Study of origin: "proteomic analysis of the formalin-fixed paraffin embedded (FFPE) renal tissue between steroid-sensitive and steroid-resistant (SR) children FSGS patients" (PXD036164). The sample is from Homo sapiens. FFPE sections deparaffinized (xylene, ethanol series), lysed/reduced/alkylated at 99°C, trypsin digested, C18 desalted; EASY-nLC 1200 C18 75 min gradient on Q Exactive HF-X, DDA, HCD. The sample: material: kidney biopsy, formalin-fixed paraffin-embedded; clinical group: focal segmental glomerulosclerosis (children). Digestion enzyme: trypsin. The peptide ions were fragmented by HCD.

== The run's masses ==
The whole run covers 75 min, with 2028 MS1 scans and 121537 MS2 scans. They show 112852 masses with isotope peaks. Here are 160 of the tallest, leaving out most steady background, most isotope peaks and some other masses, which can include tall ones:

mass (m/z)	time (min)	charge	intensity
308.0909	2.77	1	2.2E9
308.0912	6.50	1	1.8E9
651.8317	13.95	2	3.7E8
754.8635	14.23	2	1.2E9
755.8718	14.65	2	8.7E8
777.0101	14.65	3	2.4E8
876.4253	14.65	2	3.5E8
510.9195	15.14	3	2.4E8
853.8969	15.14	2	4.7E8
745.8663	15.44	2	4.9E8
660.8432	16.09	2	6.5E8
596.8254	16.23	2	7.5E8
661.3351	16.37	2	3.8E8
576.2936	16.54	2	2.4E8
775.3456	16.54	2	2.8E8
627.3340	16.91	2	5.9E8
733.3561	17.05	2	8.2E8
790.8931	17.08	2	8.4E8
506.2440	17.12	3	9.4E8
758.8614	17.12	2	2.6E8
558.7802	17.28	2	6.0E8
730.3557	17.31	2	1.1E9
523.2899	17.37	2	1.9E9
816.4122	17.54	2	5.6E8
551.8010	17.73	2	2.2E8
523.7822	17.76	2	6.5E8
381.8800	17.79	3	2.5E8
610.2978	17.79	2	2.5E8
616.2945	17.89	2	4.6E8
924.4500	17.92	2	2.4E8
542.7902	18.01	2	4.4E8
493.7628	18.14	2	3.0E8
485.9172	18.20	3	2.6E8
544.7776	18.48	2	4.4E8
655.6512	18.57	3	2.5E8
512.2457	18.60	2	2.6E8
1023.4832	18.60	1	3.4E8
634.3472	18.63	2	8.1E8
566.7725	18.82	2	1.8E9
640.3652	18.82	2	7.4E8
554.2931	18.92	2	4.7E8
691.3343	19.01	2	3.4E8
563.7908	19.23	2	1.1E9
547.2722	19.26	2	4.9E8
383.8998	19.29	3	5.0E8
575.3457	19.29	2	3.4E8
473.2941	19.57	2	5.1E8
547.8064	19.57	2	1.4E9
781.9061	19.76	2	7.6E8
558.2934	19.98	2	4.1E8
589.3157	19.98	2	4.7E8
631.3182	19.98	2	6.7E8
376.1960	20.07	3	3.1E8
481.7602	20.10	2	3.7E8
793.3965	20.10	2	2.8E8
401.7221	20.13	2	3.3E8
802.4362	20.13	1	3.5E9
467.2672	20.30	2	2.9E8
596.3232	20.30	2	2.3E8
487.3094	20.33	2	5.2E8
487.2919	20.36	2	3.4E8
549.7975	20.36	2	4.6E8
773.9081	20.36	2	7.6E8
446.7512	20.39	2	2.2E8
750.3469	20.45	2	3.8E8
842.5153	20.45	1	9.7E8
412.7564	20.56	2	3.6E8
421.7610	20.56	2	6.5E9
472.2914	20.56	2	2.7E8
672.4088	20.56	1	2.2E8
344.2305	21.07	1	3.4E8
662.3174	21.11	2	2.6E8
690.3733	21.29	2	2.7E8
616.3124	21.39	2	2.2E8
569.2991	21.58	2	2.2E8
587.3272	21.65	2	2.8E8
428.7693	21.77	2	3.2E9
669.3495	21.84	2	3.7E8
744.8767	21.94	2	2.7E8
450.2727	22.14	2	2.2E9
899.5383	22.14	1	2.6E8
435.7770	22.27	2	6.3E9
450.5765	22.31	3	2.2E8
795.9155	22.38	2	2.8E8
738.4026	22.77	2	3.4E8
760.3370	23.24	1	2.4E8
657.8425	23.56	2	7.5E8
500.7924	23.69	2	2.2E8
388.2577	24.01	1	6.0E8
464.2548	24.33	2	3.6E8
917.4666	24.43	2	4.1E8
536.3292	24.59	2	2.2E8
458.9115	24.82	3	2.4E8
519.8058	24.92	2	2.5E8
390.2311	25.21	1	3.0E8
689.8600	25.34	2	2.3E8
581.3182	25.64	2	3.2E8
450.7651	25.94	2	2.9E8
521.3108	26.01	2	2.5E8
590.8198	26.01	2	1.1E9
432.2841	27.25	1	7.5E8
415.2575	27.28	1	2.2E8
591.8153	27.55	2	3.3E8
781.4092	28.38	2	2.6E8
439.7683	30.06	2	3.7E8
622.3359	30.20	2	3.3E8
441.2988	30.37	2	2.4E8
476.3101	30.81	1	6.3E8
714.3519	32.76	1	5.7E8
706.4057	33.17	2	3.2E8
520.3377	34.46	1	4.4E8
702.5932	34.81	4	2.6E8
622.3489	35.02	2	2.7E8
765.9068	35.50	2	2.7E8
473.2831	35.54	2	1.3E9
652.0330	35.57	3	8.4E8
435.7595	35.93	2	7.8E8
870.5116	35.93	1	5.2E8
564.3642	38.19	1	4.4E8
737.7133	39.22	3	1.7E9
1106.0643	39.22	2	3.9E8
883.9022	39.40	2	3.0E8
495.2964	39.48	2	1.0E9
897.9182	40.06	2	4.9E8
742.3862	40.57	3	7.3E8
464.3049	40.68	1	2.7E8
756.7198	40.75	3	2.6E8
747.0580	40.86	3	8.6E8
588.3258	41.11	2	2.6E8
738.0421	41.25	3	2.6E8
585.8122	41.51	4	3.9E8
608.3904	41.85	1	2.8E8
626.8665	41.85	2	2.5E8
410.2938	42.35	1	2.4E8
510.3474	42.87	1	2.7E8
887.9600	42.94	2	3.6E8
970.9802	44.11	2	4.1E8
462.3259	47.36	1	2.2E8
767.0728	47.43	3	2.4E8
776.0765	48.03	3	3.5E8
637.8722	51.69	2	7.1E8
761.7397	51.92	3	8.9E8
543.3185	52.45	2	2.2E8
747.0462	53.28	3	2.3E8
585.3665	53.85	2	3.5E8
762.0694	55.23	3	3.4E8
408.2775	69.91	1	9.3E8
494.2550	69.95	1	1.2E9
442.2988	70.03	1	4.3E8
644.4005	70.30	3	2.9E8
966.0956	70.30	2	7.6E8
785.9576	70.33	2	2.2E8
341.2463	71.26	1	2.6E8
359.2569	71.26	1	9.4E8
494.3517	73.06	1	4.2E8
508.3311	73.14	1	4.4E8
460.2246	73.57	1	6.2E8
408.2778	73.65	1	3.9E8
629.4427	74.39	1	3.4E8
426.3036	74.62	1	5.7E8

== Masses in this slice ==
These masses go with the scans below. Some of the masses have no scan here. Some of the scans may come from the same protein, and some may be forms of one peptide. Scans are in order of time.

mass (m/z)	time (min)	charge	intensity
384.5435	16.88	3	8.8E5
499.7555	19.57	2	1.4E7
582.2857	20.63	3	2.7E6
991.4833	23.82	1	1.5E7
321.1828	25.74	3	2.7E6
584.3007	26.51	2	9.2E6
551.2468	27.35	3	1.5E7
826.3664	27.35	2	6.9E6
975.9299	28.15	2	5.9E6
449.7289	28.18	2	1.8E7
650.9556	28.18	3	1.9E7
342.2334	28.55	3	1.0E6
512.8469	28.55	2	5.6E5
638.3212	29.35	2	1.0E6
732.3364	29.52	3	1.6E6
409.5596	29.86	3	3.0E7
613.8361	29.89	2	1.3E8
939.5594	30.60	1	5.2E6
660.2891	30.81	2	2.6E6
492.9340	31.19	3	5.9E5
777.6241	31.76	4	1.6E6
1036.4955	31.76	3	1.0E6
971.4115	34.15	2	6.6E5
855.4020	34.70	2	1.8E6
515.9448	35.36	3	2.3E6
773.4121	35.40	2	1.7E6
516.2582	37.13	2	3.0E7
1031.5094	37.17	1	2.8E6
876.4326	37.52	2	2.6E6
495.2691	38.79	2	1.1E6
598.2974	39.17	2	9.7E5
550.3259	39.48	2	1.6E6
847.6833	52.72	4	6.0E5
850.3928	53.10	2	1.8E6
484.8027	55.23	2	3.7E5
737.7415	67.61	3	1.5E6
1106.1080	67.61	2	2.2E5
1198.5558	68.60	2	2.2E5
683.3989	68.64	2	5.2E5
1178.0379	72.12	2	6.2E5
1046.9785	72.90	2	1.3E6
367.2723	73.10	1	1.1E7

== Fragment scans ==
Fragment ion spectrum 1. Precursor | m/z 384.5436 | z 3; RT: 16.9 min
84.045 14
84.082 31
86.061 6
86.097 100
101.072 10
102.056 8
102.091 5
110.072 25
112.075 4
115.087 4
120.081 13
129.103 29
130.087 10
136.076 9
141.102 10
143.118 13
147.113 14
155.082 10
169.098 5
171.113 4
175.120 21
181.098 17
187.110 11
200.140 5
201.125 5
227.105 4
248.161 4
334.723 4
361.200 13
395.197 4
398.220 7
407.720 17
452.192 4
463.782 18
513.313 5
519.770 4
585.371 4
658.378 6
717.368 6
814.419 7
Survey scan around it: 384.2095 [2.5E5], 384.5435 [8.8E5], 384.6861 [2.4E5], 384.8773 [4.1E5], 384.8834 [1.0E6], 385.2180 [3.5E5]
Sequences that fit:
1. LDGAHAPELTK (90%)
Peak labels: 86.097 = immonium L/I, 84.082 = immonium K-NH3, 129.103 = y1-H2O, 110.072 = immonium H, 147.113 = y1, 84.045 = immonium E-H2O, 130.087 = y1-NH3, 102.056 = immonium E, 398.220 = y7^2, 658.378 = y6, 201.125 = a2, 519.770 = y10^2, 248.161 = y2

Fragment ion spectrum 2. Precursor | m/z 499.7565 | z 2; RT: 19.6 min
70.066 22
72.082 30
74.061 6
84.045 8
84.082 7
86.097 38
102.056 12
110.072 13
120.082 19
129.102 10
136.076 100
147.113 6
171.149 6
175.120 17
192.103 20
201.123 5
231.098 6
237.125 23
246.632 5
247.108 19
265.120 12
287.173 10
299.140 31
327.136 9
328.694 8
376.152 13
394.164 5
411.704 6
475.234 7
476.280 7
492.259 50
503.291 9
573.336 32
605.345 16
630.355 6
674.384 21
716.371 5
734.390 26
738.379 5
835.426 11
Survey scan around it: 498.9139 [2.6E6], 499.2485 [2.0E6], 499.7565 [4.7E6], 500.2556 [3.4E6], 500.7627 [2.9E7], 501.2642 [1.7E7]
Sequences that fit:
1. YTELPYGR (99%)
Peak labels: 136.076 = immonium Y, 492.259 = y4, 86.097 = immonium L/I, 734.390 = y6, 237.125 = a2, 70.066 = immonium P, 247.108 = b2-H2O, 175.120 = y1, 605.345 = y5, 376.152 = b3-H2O, 102.056 = immonium E, 265.120 = b2, 84.045 = immonium E-H2O, 475.234 = y4-NH3, 231.098 = internal TE, 74.061 = immonium T, 246.632 = y4^2, 716.371 = y6-H2O, 394.164 = b3

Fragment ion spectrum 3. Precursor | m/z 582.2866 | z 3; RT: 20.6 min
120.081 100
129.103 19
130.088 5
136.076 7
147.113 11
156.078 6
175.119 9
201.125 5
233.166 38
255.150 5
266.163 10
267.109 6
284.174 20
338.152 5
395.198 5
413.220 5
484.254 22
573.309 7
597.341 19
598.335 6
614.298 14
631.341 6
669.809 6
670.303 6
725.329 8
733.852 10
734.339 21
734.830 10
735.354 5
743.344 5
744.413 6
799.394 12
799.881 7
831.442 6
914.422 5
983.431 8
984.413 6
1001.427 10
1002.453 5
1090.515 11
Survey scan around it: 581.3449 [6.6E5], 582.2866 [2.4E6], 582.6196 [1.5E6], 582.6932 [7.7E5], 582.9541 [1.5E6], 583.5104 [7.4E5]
Sequences that fit:
1. FLQEHGSDSFLAEHK (99%)
Peak labels: 120.081 = immonium F, 233.166 = a2, 484.254 = y4, 734.339 = y13-NH3^2, 284.174 = y2, 597.341 = y5, 129.103 = y1-H2O, 614.298 = y11^2, 799.394 = y14^2, 1090.515 = y10, 147.113 = y1, 1001.427 = b9, 733.852 = y13-H2O^2, 266.163 = y2-H2O, 983.431 = b9-H2O, 799.881 = b14^2, 670.303 = y12-NH3^2, 744.413 = y6, 669.809 = y12-H2O^2, 984.413 = b9-NH3, 267.109 = internal EH, 831.442 = y7, 130.088 = y1-NH3, 395.198 = y3-H2O, 413.220 = y3, 914.422 = b8

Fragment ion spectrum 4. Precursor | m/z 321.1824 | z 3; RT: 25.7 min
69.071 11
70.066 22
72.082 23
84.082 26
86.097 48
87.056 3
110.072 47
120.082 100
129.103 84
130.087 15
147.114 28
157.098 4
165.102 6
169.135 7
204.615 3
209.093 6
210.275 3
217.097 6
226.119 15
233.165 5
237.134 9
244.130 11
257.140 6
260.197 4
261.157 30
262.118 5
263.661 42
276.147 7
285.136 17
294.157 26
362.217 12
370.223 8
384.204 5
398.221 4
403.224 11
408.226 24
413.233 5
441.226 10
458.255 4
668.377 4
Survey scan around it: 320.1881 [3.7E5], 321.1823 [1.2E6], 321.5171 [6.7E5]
Sequences that fit:
1. GVHFIFNK (99%)
Peak labels: 120.082 = immonium F, 129.103 = a2, 86.097 = immonium L/I, 110.072 = immonium H, 261.157 = y2, 147.114 = y1, 294.157 = b3, 84.082 = immonium K-NH3, 408.226 = y3, 72.082 = immonium V, 285.136 = internal HF, 130.087 = y1-NH3, 403.224 = y6^2, 244.130 = y2-NH3, 441.226 = b4, 237.134 = internal VH, 276.147 = b3-H2O, 257.140 = internal HF-CO, 262.118 = internal FN, 384.204 = internal VHF, 413.233 = a4, 668.377 = y5, 157.098 = b2, 398.221 = internal HFI, 87.056 = immonium N, 204.615 = y3^2

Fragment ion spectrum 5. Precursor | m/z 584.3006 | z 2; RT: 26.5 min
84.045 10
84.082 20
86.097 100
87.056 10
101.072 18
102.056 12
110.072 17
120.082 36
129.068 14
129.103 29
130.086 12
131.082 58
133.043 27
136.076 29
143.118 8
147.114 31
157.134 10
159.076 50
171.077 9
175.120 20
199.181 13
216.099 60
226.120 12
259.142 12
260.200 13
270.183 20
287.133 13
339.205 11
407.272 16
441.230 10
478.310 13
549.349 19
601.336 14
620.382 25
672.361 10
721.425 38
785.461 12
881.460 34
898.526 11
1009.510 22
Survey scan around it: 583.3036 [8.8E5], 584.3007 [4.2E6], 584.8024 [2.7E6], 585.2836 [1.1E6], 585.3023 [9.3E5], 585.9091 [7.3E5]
Sequences that fit:
1. SAGAC[+57.0215]TAAAFLK (99%)
Peak labels: 86.097 = immonium L/I, 216.099 = b3, 131.082 = a2, 159.076 = b2, 721.425 = y7, 120.082 = immonium F, 881.460 = y8, 147.114 = y1, 129.103 = y1-H2O, 133.043 = immonium C(cam), 620.382 = y6, 1009.510 = y10, 84.082 = immonium K-NH3, 549.349 = y5, 101.072 = internal AG-CO, 407.272 = y3, 129.068 = internal AG, 287.133 = b4, 260.200 = y2, 478.310 = y4, 130.086 = y1-NH3, 259.142 = a4, 441.230 = y8^2

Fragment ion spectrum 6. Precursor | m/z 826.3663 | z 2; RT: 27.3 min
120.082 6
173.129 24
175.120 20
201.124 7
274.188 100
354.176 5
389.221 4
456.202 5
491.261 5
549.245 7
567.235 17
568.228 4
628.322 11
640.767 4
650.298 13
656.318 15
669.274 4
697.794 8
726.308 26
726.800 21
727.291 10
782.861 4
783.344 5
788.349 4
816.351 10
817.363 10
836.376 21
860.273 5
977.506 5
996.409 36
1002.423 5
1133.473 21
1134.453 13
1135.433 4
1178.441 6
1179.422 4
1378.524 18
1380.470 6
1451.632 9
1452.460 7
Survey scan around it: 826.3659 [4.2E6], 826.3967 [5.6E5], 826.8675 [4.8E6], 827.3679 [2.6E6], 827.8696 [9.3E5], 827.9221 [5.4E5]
Sequences that fit:
1. SLGGGFHC[+57.0215]WTC[+57.0215]DVR (99%)
Peak labels: 274.188 = y2, 996.409 = y7, 726.308 = y12^2, 173.129 = a2, 1133.473 = y8, 836.376 = y6, 175.120 = y1, 1378.524 = b12, 567.235 = y8^2, 656.318 = b7, 650.298 = y5, 628.322 = a7, 817.363 = precursor-H2O^2, 816.351 = b8, 697.794 = y11^2, 549.245 = y4, 201.124 = b2, 120.082 = immonium F, 354.176 = b5-H2O, 1002.423 = b9, 669.274 = y10^2, 782.861 = y13^2, 389.221 = y3, 640.767 = y9^2

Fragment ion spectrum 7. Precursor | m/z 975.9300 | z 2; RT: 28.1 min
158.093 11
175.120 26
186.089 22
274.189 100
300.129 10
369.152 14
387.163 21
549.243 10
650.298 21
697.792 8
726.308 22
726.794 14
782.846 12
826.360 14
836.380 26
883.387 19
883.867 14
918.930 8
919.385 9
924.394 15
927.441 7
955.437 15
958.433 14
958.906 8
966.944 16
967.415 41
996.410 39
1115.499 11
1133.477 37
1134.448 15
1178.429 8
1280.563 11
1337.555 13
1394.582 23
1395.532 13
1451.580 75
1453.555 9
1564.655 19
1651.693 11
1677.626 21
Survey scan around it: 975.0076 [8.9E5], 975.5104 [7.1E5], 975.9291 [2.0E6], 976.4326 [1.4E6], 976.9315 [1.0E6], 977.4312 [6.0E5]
Relative to scan 6, this peptide measures about 299.13 Da heavier. Recurring here: scan 6's y4, y5, y6, y7, y8, y11^2, y12^2 and y13^2. Moved by the same mass: scan 6's b7 to 955.437 (b10 here), b12 to 1677.626 (b15 here).
Sequences that fit:
1. NANSLGGGFHC[+57.0215]WTC[+57.0215]DVR (99%)
Peak labels: 274.189 = y2, 1451.580 = y12, 967.415 = precursor-NH3^2, 996.410 = y7, 1133.477 = y8, 175.120 = y1, 836.380 = y6, 1394.582 = y11, 186.089 = b2, 726.308 = y12^2, 1677.626 = b15, 650.298 = y5, 387.163 = b4, 883.387 = y15^2, 1564.655 = y13, 955.437 = b10, 826.360 = y14^2, 369.152 = b4-H2O, 1337.555 = y10, 782.846 = y13^2, 1651.693 = y14, 158.093 = a2, 549.243 = y4, 300.129 = b3, 697.792 = y11^2, 927.441 = a10

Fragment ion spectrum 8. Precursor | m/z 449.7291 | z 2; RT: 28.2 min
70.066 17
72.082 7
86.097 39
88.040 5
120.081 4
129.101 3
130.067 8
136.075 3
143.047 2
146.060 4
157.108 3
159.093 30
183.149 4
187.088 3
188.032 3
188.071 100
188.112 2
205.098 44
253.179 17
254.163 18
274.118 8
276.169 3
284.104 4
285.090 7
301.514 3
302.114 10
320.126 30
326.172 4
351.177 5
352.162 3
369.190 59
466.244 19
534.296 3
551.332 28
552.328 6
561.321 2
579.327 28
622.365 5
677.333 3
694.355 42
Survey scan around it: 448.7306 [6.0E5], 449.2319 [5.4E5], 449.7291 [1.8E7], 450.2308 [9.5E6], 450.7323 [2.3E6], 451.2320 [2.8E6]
Sequences that fit:
1. RPDPIDW (98%)
Peak labels: 369.190 = b3, 205.098 = y1, 694.355 = b6, 86.097 = immonium L/I, 320.126 = y2, 159.093 = immonium W, 551.332 = a5, 579.327 = b5, 466.244 = b4, 254.163 = b2, 70.066 = immonium P, 302.114 = y2-H2O, 351.177 = b3-H2O, 88.040 = immonium D, 326.172 = internal DPI, 677.333 = b6-NH3, 352.162 = b3-NH3, 187.088 = y1-H2O, 561.321 = b5-H2O

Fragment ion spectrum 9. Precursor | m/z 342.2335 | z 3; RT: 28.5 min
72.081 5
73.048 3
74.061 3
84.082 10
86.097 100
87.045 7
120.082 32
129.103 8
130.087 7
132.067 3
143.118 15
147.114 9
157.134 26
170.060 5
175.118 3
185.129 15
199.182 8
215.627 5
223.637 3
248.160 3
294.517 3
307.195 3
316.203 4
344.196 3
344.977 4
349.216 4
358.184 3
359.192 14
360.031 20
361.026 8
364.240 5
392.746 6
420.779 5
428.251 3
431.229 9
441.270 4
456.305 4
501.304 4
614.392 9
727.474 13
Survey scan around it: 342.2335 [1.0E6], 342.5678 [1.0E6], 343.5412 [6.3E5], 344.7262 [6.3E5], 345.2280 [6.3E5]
Sequences that fit:
1. IALLLK[+14.0157]PDK (90%)
Peak labels: 86.097 = immonium L/I, 157.134 = a2, 185.129 = b2, 359.192 = y3, 727.474 = y6, 84.082 = immonium K-NH3, 614.392 = y5, 147.114 = y1, 129.103 = y1-H2O, 130.087 = y1-NH3, 420.779 = y7^2, 364.240 = y6^2, 501.304 = y4, 456.305 = y8^2, 74.061 = y1^2

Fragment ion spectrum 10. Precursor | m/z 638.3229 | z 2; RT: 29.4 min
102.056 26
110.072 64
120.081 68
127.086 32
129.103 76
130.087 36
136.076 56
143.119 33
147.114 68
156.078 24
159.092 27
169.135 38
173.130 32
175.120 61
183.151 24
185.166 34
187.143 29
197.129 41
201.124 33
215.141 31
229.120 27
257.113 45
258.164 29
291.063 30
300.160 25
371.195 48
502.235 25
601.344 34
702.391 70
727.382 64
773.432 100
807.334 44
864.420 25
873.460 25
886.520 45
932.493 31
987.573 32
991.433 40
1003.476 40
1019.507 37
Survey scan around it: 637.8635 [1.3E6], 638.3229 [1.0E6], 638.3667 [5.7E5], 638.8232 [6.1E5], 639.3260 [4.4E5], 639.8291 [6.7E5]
Sequences that fit: unassigned

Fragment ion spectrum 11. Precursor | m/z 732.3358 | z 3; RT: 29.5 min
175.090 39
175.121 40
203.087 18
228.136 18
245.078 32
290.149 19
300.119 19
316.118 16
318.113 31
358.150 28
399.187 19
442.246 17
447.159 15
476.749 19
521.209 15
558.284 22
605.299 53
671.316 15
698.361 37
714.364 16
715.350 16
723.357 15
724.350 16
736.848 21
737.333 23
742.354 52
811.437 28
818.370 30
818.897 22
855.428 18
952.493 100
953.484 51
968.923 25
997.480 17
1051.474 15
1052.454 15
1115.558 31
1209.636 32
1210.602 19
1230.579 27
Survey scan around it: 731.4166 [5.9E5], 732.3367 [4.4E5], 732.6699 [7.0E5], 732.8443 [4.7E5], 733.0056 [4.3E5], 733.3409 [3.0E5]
Sequences that fit:
1. MADELYNQDYPIHSVEDR (99%)
Peak labels: 952.493 = y8, 605.299 = y5, 742.354 = y6, 175.121 = y1, 175.090 = a2, 245.078 = internal DE, 318.113 = b3, 1115.558 = y9, 1230.579 = y10, 558.284 = y9^2, 736.848 = y12^2, 476.749 = y8^2, 290.149 = y2, 203.087 = b2, 724.350 = y6-H2O, 316.118 = internal ADE, 671.316 = y11-NH3^2, 447.159 = b4

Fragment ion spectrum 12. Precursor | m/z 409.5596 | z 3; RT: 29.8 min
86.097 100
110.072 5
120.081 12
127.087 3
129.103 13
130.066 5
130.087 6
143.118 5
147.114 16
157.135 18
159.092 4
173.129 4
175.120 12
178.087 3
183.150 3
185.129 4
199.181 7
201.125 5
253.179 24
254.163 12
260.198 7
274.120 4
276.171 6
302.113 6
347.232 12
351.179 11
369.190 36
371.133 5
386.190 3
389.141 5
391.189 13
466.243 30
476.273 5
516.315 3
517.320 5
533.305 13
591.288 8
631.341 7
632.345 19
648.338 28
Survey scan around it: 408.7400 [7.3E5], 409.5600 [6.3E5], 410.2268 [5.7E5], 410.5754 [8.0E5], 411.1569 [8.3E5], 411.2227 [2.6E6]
Against scan 8, the neutral mass is about 328.21 Da heavier. The peaks in common include that scan's b2, b3 and b4. Shifted by that mass: that scan's y2 to 648.338 (y5 here).
Sequences that fit:
1. RPDPIDWSLK (99%)
Peak labels: 86.097 = immonium L/I, 369.190 = b3, 466.243 = b4, 648.338 = y5, 147.114 = y1, 129.103 = y1-H2O, 254.163 = b2, 347.232 = y3, 351.179 = b3-H2O, 260.198 = y2, 130.087 = y1-NH3, 302.113 = internal DW, 201.125 = internal SL, 173.129 = internal SL-CO, 274.120 = internal WS, 159.092 = immonium W

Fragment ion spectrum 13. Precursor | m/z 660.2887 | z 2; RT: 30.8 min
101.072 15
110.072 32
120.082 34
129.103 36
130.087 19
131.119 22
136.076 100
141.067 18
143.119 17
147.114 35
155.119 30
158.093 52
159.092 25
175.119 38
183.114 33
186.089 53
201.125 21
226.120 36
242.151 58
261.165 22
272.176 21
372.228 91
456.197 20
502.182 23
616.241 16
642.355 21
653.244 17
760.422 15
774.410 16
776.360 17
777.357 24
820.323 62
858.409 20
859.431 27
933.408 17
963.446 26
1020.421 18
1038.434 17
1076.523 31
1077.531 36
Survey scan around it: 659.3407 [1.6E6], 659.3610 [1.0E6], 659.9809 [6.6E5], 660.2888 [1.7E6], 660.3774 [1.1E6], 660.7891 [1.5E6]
Against scan 7, this peptide measures about 631.28 Da lighter. The peaks in common include that scan's b2. Moved by the same mass: that scan's y8 to 502.182 (y3 here), y14 to 1020.421 (y9 here).
Sequences that fit:
1. NANSLGGGFHC[+57.0215]W (80%)
Peak labels: 820.323 = y7, 186.089 = b2, 158.093 = a2, 120.082 = immonium F, 110.072 = immonium H, 159.092 = immonium W, 502.182 = y3, 1020.421 = y9, 933.408 = y8

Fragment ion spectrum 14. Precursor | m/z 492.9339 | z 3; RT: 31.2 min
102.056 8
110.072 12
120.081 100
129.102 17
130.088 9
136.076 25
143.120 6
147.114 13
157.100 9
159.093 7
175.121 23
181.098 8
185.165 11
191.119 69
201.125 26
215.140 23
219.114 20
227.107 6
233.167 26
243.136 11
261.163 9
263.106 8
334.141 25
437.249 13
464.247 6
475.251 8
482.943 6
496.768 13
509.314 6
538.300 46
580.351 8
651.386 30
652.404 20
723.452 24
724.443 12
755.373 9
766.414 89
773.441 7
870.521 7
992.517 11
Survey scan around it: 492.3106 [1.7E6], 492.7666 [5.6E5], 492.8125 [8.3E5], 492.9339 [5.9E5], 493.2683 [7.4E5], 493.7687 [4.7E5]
Sequences that fit:
1. LEIEPEWAYGK[+14.0157]K (70%)
Peak labels: 136.076 = immonium Y, 215.140 = a2, 129.102 = y1-H2O, 147.114 = y1, 496.768 = y8^2, 243.136 = b2, 992.517 = y8, 130.088 = y1-NH3, 580.351 = y5, 102.056 = immonium E, 159.093 = immonium W, 509.314 = y4

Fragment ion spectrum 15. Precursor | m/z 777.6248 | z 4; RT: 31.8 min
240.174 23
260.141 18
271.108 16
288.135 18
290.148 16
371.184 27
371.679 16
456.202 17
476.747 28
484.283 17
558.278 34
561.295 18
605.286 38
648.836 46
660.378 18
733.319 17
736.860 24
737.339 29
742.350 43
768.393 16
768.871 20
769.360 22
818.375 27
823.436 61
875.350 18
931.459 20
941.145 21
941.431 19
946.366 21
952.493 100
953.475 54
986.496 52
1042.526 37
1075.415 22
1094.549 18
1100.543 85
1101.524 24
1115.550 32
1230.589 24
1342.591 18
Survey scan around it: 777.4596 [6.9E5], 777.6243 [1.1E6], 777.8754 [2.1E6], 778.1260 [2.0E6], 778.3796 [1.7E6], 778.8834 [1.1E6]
Sequences that fit:
1. WTTAPK[+14.0157]PTM[+15.9949]ADELYNQDYPIHSVEDR (15%)
2. WTTAP[+15.9949]K[+14.0157]PTMADELYNQDYPIHSVEDR (5%)
3. WTTAPK[+14.0157]P[+15.9949]TMADELYNQDYPIHSVEDR (5%)
4. WTTAPKPTM[+15.9949]ADE[+14.0157]LYNQDYPIHSVEDR (5%)
Peak labels for the leading candidate: 952.493 = y8, 742.350 = y6, 605.286 = y5, 558.278 = b10^2, 1115.550 = b10, 476.747 = y8^2, 818.375 = b14^2, 1230.589 = b11, 736.860 = b13^2, 288.135 = b2, 1342.591 = b12-NH3, 260.141 = a2, 290.148 = y2, 371.679 = y6^2

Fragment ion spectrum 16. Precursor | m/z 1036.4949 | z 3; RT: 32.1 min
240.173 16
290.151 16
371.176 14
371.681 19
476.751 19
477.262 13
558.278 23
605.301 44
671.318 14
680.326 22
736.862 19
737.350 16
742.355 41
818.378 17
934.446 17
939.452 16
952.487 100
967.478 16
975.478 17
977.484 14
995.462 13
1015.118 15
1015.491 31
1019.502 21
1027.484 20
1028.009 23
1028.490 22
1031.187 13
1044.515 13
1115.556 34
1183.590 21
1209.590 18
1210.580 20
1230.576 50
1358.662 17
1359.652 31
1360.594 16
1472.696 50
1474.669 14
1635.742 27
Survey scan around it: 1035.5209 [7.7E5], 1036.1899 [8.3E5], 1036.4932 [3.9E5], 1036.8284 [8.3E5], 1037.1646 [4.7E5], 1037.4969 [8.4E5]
Sequences that fit:
1. WTTAPK[+14.0157]PTM[+15.9949]ADELYNQDYPIHSVEDR (15%)
2. WTTAP[+15.9949]K[+14.0157]PTMADELYNQDYPIHSVEDR (10%)
3. WTTAPK[+14.0157]P[+15.9949]TMADELYNQDYPIHSVEDR (10%)
Peak labels for the leading candidate: 952.487 = y8, 1472.696 = b13, 1230.576 = b11, 742.355 = y6, 1115.556 = b10, 1359.652 = b12, 1635.742 = b14, 558.278 = b10^2, 680.326 = b12^2, 1028.490 = b9-NH3 13C, 1027.484 = b9-NH3, 476.751 = y8^2, 736.862 = b13^2, 371.681 = y6^2, 818.378 = b14^2, 939.452 = b16^2, 240.173 = internal PK[+14.0157], 290.151 = y2, 671.318 = b12-H2O^2, 371.176 = b3-H2O, 1044.515 = b9

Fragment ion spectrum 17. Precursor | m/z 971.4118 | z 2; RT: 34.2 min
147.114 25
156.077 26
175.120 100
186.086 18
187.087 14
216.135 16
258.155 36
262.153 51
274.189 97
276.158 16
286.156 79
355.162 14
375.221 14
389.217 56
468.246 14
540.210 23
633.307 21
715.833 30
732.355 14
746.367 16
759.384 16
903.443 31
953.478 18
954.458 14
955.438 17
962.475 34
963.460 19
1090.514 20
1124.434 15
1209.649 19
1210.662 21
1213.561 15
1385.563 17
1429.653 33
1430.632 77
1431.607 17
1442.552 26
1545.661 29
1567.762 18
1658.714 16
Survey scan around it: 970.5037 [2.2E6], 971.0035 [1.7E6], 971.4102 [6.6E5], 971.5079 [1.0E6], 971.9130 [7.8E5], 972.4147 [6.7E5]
Relative to scan 7, this peptide measures about 9.04 Da lighter. Shared peaks include that scan's b2, b10, y1 and y2. Moved by the same mass: scan 7's y4 to 540.210, y8 to 1124.434, y11 to 1385.563, y12 to 1442.552.
Sequences that fit:
1. NANSLGGGFHC[+57.0215]WTC[+47.9847]DVR (90%)
Peak labels: 175.120 = y1, 274.189 = y2, 389.217 = y3, 1442.552 = y12, 540.210 = y4, 186.086 = b2, 1385.563 = y11, 955.438 = b10, 1124.434 = y8

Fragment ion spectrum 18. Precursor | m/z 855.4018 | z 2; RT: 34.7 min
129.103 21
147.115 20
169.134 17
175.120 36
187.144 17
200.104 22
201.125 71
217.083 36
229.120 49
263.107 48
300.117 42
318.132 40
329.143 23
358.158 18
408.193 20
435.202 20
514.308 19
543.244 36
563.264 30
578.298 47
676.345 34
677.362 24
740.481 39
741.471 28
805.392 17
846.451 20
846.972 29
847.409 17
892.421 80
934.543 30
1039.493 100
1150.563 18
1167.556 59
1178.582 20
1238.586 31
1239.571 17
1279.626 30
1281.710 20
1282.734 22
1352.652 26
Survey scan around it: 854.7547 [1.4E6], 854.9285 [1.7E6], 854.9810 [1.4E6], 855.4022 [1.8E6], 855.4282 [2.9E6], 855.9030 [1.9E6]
Sequences that fit:
1. DLENAQFSEIQMER (99%)
Peak labels: 1039.493 = y8, 892.421 = y7, 201.125 = a2, 1167.556 = y9, 229.120 = b2, 543.244 = b5, 175.120 = y1, 217.083 = internal SE, 676.345 = y5, 1238.586 = y10, 563.264 = y4, 1352.652 = y11, 200.104 = internal AQ, 435.202 = y3, 358.158 = b3, 805.392 = y6

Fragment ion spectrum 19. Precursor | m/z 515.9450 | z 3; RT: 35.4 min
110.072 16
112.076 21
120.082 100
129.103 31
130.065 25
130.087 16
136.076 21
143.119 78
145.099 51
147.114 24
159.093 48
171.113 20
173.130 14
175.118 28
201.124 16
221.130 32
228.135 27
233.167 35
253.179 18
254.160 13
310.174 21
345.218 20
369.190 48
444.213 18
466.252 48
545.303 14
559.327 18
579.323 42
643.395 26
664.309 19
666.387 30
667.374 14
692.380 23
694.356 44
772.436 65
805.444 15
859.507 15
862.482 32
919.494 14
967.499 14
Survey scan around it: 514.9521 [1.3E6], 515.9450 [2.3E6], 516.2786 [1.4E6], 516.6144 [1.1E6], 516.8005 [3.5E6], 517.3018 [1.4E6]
Compared with scan 12, the neutral mass is about 319.16 Da heavier. Shared peaks include that scan's b2, b3 and y1. Moved by the same mass: scan 12's y3 to 666.387 (y5 here), y5 to 967.499 (y7 here).
Sequences that fit:
1. RPDPIDWSLK[+27.9949]YK (85%)
Peak labels: 159.093 = immonium W, 369.190 = b3, 694.356 = b6, 579.323 = b5, 129.103 = y1-H2O, 666.387 = y5, 147.114 = y1, 136.076 = immonium Y, 310.174 = y2, 130.087 = y1-NH3, 967.499 = y7, 254.160 = b2

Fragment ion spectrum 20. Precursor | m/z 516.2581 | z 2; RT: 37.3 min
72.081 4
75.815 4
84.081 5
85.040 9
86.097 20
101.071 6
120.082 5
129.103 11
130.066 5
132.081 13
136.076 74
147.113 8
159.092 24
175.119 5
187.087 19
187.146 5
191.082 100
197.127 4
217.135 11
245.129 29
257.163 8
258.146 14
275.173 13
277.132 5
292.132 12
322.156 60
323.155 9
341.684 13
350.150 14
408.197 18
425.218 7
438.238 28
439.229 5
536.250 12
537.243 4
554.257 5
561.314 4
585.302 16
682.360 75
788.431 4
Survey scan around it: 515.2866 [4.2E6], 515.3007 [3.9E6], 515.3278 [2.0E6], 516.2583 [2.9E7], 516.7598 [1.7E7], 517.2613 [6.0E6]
Sequences that fit:
1. YWPFYQK (99%)
Peak labels: 682.360 = y5, 136.076 = immonium Y, 322.156 = a2, 245.129 = internal PF, 438.238 = y3, 159.092 = immonium W, 408.197 = internal PFY, 585.302 = y4, 350.150 = b2, 258.146 = y2-NH3, 275.173 = y2, 341.684 = y5^2, 536.250 = internal PFYQ, 292.132 = internal YQ, 217.135 = internal PF-CO, 129.103 = y1-H2O, 147.113 = y1, 257.163 = y2-H2O, 101.071 = immonium Q, 84.081 = immonium K-NH3, 120.082 = immonium F

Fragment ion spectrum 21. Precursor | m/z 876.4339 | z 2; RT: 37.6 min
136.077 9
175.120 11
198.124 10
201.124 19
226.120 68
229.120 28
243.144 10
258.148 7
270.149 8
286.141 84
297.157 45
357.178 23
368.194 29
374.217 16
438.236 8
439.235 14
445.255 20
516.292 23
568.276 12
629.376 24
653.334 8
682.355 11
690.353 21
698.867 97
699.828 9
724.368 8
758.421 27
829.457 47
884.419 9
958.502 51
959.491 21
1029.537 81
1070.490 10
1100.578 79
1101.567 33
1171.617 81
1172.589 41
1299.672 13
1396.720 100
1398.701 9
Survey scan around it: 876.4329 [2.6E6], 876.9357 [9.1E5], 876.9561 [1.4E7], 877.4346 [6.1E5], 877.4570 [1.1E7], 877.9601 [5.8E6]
Sequences that fit: none found

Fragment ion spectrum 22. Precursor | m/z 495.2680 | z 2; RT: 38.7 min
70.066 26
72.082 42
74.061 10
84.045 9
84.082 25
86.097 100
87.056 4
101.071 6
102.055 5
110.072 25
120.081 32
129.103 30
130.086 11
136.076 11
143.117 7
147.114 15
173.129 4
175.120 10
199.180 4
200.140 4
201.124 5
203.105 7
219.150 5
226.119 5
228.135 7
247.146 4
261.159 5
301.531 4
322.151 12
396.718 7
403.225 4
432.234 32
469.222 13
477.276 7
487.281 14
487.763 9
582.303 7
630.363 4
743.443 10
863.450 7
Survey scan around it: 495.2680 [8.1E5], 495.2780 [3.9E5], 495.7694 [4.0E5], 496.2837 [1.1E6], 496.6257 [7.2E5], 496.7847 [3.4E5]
Against scan 4, the neutral mass is about 28.00 Da heavier. Shared peaks include scan 4's y1, y2 and y6^2. Moved by the same mass: that scan's b3 to 322.151, b4 to 469.222.
Sequences that fit:
1. [+27.9949]-GVHFIFNK (80%)
Peak labels: 86.097 = immonium L/I, 72.082 = immonium V, 120.081 = immonium F, 129.103 = y1-H2O, 110.072 = immonium H, 84.082 = immonium K-NH3, 147.114 = y1, 469.222 = b4, 322.151 = b3, 130.086 = y1-NH3, 582.303 = b5, 261.159 = y2, 87.056 = immonium N, 403.225 = y6^2

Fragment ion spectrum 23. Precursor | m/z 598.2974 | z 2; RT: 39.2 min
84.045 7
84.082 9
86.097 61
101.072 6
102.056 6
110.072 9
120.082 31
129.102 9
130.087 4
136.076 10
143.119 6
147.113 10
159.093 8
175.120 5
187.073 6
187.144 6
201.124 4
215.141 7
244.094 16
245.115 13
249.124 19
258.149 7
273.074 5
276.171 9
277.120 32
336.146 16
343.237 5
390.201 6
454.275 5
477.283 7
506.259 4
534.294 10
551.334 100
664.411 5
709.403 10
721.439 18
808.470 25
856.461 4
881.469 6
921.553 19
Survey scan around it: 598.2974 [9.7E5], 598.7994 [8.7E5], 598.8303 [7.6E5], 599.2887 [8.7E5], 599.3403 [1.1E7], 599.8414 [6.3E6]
Sequences that fit:
1. [+27.9949]-SAGAC[+57.0215]TAAAFLK (35%)
Peak labels: 86.097 = immonium L/I, 120.082 = immonium F, 244.094 = b3, 147.113 = y1, 129.102 = y1-H2O, 84.082 = immonium K-NH3, 187.073 = b2, 881.469 = y8, 130.087 = y1-NH3

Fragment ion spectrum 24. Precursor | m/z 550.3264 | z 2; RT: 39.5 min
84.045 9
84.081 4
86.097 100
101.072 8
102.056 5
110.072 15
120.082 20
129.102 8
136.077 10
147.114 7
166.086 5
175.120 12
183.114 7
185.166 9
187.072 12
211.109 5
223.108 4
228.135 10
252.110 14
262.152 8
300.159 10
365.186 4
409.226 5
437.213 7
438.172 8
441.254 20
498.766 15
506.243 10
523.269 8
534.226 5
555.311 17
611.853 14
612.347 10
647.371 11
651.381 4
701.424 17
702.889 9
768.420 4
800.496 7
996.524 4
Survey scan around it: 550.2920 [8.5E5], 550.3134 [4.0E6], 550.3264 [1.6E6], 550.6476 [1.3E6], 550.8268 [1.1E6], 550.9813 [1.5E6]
Sequences that fit:
1. GELVGGLDIVK (90%)
Peak labels: 86.097 = immonium L/I, 701.424 = y7, 187.072 = b2, 300.159 = b3, 228.135 = internal GGL, 84.045 = immonium E-H2O, 129.102 = y1-H2O, 800.496 = y8, 147.114 = y1, 102.056 = immonium E, 84.081 = immonium K-NH3

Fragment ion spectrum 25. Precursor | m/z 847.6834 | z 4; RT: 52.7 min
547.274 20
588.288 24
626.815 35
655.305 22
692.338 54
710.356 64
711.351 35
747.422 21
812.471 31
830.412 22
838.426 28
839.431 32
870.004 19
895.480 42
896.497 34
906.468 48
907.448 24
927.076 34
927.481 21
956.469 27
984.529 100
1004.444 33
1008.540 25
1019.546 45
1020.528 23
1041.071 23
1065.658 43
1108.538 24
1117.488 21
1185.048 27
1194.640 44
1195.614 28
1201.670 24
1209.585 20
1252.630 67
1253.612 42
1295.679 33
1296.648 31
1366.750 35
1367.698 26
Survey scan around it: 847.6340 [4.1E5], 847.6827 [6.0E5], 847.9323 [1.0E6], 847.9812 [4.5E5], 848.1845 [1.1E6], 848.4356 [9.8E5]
Sequences that fit:
1. SHGLESVPVLPGSGEAGVSFDLPAQADTLHSANK (60%)
Peak labels: 1252.630 = y12, 710.356 = b7, 692.338 = b7-H2O, 906.468 = b9, 1019.546 = b10, 626.815 = y12^2, 956.469 = y9, 907.448 = y17^2

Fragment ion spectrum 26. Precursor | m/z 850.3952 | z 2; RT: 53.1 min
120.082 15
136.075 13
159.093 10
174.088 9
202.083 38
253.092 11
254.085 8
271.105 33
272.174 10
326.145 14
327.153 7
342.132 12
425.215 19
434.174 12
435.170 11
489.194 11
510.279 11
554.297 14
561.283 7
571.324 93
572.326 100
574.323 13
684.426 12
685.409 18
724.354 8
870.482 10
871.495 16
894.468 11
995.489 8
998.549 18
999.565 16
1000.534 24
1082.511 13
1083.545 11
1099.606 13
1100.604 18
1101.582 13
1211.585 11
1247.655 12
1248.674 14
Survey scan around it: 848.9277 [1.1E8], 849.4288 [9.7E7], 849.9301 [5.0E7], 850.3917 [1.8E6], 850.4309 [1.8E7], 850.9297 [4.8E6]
Sequences that fit:
1. [+27.9949]-TPDFESTGLYSAMPR (90%)
Peak labels: 120.082 = immonium F, 1082.511 = y10, 136.075 = immonium Y, 342.132 = b3, 894.468 = y8, 1211.585 = y11, 489.194 = b4, 272.174 = y2, 724.354 = y6, 995.489 = y9, 561.283 = y5

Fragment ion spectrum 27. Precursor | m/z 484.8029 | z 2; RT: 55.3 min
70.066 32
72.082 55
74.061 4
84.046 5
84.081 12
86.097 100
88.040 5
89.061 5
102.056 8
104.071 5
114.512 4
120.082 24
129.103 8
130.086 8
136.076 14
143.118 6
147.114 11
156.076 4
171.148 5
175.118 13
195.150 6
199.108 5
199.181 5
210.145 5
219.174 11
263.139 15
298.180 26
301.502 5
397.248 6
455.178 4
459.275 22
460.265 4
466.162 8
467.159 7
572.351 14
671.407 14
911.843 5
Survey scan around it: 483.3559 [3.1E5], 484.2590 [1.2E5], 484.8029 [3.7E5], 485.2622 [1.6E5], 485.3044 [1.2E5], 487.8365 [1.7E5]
Sequences that fit:
1. [+27.9949]-GIVVLGINR (85%)
Peak labels: 86.097 = immonium L/I, 72.082 = immonium V, 298.180 = b3, 459.275 = y4, 671.407 = y6, 572.351 = y5, 175.118 = y1, 397.248 = b4, 199.108 = b2

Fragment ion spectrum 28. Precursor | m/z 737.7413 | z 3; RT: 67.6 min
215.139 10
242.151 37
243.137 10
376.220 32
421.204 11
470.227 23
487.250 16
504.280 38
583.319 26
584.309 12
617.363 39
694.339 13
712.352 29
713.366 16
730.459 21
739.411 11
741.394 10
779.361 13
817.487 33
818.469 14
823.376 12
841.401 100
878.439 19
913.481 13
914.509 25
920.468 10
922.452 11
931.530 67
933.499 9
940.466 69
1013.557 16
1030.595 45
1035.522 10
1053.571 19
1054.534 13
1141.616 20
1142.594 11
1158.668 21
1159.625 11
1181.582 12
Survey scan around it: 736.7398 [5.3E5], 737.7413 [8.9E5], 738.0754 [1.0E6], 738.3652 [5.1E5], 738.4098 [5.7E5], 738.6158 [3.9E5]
Sequences that fit:
1. PTAAELEEVLQVNSLIQTQK (90%)
Peak labels: 841.401 = b8, 940.466 = b9, 931.530 = y8, 1030.595 = y9, 617.363 = y5, 504.280 = y4, 242.151 = a3, 817.487 = y7, 376.220 = y3, 712.352 = b7, 583.319 = b6, 914.509 = y8-NH3, 470.227 = b5, 730.459 = y6, 1158.668 = y10, 1141.616 = y10-NH3, 1053.571 = b10, 1013.557 = y9-NH3, 487.250 = y4-NH3, 694.339 = b7-H2O, 823.376 = b8-H2O, 1181.582 = b11, 922.452 = b9-H2O, 1035.522 = b10-H2O, 215.139 = internal EL-CO, 243.137 = internal EL

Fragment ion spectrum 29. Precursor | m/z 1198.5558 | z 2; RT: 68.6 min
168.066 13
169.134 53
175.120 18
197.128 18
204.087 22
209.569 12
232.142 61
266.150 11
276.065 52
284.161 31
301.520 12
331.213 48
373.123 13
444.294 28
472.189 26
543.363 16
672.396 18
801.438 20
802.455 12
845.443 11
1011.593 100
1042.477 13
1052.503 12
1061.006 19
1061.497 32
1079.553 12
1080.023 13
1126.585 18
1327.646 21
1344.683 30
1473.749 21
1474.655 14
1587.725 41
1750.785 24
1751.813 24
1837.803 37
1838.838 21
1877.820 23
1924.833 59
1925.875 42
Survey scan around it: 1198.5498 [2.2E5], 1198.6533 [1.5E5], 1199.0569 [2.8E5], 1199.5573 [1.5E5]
Sequences that fit:
1. DC[+57.0215]PVSSYNEW[+31.9898]DPLEEVIVGR (90%)
Peak labels: 1011.593 = y9, 232.142 = y2, 169.134 = internal PV-CO, 276.065 = b2, 331.213 = y3, 284.161 = internal PVS, 1344.683 = y11, 444.294 = y4, 472.189 = b4, 1327.646 = y11-NH3, 1473.749 = y12, 801.438 = y7, 1061.006 = y18^2, 175.120 = y1, 197.128 = internal PV, 672.396 = y6, 543.363 = y5, 373.123 = b3, 1052.503 = y18-NH3^2, 266.150 = internal PVS-H2O

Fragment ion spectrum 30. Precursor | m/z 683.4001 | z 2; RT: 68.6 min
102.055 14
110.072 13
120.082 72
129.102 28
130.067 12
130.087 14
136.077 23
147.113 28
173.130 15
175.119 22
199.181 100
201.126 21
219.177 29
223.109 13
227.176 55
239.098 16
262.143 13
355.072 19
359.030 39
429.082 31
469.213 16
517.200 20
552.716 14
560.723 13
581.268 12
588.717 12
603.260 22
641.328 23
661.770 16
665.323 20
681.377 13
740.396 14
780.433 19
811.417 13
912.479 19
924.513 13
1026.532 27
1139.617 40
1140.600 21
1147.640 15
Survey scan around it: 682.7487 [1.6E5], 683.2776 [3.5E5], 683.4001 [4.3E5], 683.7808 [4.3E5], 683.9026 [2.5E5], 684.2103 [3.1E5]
Sequences that fit:
1. IILNTAVAEFFK (99%)
Peak labels: 199.181 = a2, 120.082 = immonium F, 227.176 = b2, 1139.617 = y10, 147.113 = y1, 129.102 = y1-H2O, 1026.532 = y9, 641.328 = y5, 912.479 = y8, 740.396 = y6, 102.055 = immonium E, 130.087 = y1-NH3

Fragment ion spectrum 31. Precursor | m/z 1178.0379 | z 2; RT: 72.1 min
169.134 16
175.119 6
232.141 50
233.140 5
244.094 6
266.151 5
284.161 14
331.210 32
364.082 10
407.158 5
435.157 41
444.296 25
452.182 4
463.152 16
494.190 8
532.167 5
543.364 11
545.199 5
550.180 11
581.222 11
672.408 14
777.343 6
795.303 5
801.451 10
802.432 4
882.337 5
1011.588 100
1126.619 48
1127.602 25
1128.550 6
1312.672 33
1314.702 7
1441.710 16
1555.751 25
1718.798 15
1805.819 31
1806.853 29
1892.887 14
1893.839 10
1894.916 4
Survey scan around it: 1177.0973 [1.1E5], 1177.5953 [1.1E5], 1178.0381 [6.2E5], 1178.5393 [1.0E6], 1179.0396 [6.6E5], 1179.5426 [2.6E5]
Compared with scan 29, the neutral mass is about 41.04 Da lighter. Recurring here: that scan's y1, y2, y3, y4, y5, y6, y7 and y9.
Sequences that fit:
1. DC[+47.9847]PVSSYNEWDPLEEVIVGR (85%)
Peak labels: 1011.588 = y9, 232.141 = y2, 1126.619 = y10, 435.157 = a4, 331.210 = y3, 444.296 = y4, 463.152 = b4, 284.161 = internal PVS, 1892.887 = y16, 672.408 = y6, 543.364 = y5, 550.180 = b5, 364.082 = b3, 801.451 = y7, 494.190 = internal SYNE, 175.119 = y1, 244.094 = internal NE, 532.167 = b5-H2O, 266.151 = internal PVS-H2O, 545.199 = internal NEWD, 407.158 = internal YNE, 452.182 = internal SSYN

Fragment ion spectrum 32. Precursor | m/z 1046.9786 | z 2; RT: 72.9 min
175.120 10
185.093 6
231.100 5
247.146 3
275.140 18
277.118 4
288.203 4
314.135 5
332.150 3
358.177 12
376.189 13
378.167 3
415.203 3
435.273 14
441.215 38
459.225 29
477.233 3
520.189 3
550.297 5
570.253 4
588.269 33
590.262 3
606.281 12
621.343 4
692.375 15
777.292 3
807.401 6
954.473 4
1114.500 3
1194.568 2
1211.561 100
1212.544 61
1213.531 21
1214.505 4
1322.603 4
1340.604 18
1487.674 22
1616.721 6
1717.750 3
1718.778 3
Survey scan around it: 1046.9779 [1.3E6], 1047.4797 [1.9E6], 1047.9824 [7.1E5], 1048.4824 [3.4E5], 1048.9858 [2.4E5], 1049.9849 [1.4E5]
Sequences that fit:
1. [+27.9949]-FVTTEFEPC[+57.0215]FDAADFIR (85%)
Peak labels: 1211.561 = y10, 588.269 = b5-H2O, 459.225 = b4-H2O, 1487.674 = y12, 275.140 = b2, 1340.604 = y11, 692.375 = y6, 435.273 = y3, 376.189 = b3, 358.177 = b3-H2O, 606.281 = b5, 175.120 = y1, 807.401 = y7, 1616.721 = y13, 550.297 = y4, 231.100 = internal TE, 954.473 = y8, 1322.603 = y11-H2O, 621.343 = y5, 277.118 = internal EF, 288.203 = y2, 520.189 = internal PC[+57.0215]FD, 477.233 = b4, 1114.500 = y9, 378.167 = internal TEF, 247.146 = a2, 1717.750 = y14

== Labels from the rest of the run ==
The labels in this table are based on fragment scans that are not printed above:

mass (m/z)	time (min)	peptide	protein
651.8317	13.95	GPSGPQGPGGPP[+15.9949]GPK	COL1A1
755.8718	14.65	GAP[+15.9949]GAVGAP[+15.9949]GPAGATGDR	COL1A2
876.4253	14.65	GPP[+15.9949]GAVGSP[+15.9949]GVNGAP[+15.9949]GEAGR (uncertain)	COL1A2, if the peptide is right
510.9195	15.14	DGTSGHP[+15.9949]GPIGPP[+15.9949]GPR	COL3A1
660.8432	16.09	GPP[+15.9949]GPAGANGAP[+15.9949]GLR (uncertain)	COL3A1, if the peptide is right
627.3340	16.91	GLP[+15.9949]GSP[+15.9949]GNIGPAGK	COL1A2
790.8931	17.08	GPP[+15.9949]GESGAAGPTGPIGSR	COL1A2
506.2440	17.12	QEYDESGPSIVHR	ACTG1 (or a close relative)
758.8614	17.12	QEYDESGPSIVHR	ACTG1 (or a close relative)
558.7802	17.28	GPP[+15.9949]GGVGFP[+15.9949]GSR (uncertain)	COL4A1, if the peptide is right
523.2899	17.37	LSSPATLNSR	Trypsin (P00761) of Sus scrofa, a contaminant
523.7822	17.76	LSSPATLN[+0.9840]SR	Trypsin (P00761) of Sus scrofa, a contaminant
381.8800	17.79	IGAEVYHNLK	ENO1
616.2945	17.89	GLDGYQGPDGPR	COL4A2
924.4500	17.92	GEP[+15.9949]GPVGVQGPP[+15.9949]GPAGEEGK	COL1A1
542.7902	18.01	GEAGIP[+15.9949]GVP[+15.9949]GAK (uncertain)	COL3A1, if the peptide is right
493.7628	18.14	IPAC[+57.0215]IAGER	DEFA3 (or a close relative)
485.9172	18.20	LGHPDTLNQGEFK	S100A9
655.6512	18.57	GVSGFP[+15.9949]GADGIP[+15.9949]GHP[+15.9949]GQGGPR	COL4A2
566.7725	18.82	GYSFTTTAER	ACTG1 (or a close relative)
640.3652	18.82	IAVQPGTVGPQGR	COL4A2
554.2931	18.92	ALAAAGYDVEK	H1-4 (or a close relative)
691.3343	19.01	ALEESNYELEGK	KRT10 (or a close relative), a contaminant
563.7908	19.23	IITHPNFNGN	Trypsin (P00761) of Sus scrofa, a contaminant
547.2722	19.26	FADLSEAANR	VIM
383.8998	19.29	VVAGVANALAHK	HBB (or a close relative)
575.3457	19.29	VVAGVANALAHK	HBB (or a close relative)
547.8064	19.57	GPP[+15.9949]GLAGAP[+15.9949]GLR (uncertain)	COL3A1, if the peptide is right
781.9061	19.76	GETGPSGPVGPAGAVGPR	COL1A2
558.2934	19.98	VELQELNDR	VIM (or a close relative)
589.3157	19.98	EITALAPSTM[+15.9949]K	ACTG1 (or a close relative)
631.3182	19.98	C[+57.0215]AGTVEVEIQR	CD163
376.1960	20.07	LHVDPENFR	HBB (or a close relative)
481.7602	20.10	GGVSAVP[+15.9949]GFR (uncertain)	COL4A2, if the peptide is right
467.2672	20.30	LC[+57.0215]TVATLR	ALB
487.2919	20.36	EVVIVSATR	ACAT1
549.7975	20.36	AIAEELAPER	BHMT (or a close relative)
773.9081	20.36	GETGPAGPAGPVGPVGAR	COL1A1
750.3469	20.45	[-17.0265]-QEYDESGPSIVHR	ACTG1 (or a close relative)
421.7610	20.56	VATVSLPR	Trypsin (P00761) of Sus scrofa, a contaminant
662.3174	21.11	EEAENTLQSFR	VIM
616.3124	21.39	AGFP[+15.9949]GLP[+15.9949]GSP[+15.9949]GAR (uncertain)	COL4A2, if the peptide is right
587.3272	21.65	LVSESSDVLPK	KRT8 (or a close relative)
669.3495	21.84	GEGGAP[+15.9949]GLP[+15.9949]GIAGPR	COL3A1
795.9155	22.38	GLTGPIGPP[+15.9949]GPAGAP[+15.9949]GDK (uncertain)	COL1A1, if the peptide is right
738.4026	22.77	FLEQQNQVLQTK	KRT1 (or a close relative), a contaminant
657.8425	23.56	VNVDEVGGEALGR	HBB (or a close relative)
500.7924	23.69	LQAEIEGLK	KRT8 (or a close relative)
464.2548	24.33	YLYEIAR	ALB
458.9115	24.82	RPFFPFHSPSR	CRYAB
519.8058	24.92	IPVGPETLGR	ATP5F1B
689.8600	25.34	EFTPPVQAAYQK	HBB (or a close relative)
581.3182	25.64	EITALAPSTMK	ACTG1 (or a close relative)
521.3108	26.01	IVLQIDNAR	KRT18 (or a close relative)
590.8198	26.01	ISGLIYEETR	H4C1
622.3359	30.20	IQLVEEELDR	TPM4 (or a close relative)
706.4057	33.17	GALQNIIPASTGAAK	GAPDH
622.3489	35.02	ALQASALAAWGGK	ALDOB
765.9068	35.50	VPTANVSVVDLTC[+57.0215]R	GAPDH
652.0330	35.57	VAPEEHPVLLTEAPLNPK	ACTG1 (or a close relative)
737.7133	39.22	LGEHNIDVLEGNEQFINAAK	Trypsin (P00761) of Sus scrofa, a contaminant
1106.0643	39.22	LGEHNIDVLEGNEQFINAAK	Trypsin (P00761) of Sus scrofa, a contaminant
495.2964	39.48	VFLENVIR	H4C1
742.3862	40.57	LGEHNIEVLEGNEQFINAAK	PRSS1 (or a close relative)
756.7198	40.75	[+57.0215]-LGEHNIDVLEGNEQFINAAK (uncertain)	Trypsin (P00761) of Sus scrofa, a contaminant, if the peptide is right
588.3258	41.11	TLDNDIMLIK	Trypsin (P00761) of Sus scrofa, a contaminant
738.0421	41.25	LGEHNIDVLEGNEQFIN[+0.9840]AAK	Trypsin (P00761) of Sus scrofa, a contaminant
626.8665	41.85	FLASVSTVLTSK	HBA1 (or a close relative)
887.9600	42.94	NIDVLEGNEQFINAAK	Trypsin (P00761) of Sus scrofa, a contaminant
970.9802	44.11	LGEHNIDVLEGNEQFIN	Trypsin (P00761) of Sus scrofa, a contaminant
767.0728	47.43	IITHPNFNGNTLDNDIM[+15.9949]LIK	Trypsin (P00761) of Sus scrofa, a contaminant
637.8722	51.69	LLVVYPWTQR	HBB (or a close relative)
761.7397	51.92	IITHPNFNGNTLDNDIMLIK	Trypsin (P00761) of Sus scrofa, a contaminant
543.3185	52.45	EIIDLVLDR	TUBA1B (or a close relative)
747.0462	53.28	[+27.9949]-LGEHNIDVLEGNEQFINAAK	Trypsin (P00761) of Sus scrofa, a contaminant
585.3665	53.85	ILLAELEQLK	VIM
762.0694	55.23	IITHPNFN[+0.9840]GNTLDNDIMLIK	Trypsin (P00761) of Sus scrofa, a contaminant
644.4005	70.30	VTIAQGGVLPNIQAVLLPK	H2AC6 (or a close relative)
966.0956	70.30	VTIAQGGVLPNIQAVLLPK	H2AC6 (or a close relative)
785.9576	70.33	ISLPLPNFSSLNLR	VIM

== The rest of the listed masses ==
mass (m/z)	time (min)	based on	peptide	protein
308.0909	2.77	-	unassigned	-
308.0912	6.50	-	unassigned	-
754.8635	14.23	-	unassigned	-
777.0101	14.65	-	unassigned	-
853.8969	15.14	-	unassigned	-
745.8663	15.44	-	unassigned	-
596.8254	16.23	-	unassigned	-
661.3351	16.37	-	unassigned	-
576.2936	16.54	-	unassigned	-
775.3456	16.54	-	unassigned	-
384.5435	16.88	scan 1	LDGAHAPELTK	GLRX3
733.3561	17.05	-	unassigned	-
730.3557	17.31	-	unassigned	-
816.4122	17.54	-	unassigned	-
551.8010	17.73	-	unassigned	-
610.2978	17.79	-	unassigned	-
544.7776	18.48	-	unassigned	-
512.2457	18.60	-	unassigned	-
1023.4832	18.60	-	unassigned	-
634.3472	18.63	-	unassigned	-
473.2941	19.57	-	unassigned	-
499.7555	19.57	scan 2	YTELPYGR	CTSS
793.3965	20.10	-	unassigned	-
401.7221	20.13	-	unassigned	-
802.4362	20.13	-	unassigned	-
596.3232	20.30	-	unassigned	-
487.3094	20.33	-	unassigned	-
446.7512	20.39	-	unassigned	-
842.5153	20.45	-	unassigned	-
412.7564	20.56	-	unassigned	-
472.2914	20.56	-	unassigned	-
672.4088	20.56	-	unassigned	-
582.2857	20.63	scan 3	FLQEHGSDSFLAEHK	FKBP3
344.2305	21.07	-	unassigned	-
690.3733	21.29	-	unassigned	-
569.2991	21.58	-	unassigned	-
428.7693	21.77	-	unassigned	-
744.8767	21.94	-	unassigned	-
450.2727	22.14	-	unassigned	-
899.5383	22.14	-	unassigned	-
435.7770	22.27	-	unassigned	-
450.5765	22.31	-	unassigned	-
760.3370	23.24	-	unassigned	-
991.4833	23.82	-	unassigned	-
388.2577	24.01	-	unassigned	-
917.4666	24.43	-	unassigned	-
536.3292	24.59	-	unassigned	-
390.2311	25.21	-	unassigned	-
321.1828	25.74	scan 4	GVHFIFNK	CYBB
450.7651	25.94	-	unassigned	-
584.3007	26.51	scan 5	SAGAC[+57.0215]TAAAFLK	LAP3
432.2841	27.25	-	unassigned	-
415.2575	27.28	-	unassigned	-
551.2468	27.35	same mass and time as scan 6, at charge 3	SLGGGFHC[+57.0215]WTC[+57.0215]DVR	GATM
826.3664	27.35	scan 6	SLGGGFHC[+57.0215]WTC[+57.0215]DVR	GATM
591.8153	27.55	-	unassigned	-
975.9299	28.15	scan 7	NANSLGGGFHC[+57.0215]WTC[+57.0215]DVR	GATM
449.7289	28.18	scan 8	RPDPIDW	GATM
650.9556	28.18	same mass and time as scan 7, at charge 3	NANSLGGGFHC[+57.0215]WTC[+57.0215]DVR	GATM
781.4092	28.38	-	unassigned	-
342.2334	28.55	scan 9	IALLLK[+14.0157]PDK	RBP5
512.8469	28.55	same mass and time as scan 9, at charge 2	IALLLK[+14.0157]PDK	RBP5
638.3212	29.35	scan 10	unassigned	-
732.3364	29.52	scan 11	MADELYNQDYPIHSVEDR	GATM
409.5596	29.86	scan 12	RPDPIDWSLK	GATM
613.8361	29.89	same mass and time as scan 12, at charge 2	RPDPIDWSLK	GATM
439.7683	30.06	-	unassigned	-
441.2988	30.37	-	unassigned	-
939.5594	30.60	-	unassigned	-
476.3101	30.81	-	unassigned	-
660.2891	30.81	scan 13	NANSLGGGFHC[+57.0215]W (uncertain)	GATM, if the peptide is right
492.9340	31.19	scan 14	LEIEPEWAYGK[+14.0157]K (uncertain)	FKBP3, if the peptide is right
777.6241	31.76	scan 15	WTTAPK[+14.0157]PTM[+15.9949]ADELYNQDYPIHSVEDR (only a guess)	GATM, if the peptide is right
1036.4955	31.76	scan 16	WTTAPK[+14.0157]PTM[+15.9949]ADELYNQDYPIHSVEDR (only a guess)	GATM, if the peptide is right
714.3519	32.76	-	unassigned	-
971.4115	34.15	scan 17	NANSLGGGFHC[+57.0215]WTC[+47.9847]DVR	GATM
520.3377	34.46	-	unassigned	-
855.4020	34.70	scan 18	DLENAQFSEIQMER	TMT1B
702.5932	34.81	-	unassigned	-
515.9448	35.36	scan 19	RPDPIDWSLK[+27.9949]YK	GATM
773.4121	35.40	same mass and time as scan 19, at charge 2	RPDPIDWSLK[+27.9949]YK	GATM
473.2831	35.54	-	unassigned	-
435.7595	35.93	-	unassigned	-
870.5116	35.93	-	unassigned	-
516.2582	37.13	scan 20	YWPFYQK	GATM
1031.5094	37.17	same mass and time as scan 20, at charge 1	YWPFYQK	GATM
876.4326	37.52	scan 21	unassigned	-
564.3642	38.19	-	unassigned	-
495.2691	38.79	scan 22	[+27.9949]-GVHFIFNK (uncertain)	CYBB, if the peptide is right
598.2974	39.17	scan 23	[+27.9949]-SAGAC[+57.0215]TAAAFLK (only a guess)	LAP3, if the peptide is right
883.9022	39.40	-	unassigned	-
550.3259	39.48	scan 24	GELVGGLDIVK	GLRX3
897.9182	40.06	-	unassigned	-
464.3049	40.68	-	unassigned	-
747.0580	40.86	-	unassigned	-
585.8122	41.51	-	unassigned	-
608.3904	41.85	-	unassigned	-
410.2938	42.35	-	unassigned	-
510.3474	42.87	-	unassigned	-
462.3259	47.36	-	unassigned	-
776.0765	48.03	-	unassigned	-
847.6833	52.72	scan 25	SHGLESVPVLPGSGEAGVSFDLPAQADTLHSANK (uncertain)	WASHC2A (or a close relative), if the peptide is right
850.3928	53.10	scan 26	[+27.9949]-TPDFESTGLYSAMPR	GATM
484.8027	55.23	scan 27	[+27.9949]-GIVVLGINR	AUH
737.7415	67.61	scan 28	PTAAELEEVLQVNSLIQTQK	ESYT1
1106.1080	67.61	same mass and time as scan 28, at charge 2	PTAAELEEVLQVNSLIQTQK	ESYT1
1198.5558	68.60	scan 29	DC[+57.0215]PVSSYNEW[+31.9898]DPLEEVIVGR	GATM
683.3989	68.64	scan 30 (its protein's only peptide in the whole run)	IILNTAVAEFFK	CNOT10 (rests on one peptide)
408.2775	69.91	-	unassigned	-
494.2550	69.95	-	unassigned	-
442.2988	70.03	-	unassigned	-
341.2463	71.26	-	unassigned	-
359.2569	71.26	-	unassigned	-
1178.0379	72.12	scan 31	DC[+47.9847]PVSSYNEWDPLEEVIVGR	GATM
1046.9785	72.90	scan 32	[+27.9949]-FVTTEFEPC[+57.0215]FDAADFIR	GATM
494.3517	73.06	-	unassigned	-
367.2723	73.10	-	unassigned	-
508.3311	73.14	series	likely an ethoxylated polymer, in a series with steps of C2H4O	-
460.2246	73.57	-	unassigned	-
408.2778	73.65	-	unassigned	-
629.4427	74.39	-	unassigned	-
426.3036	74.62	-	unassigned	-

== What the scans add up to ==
- Scans 1 and 24: 2 peptides of Glutaredoxin-3 (GLRX3, O76003). These scans cover residues 100-110 and 309-319 of its 335 residues.
- Scans 6, 7, 8, 11, 12, 17, 19, 20, 26, 29, 31 and 32: 10 peptides of Glycine amidinotransferase, mitochondrial (GATM, P50440). These scans cover residues 63-82, 103-109, 143-169, 218-235, 244-260 and 397-413 of its 423 residues. Scans 13, 15 and 16 may belong here too.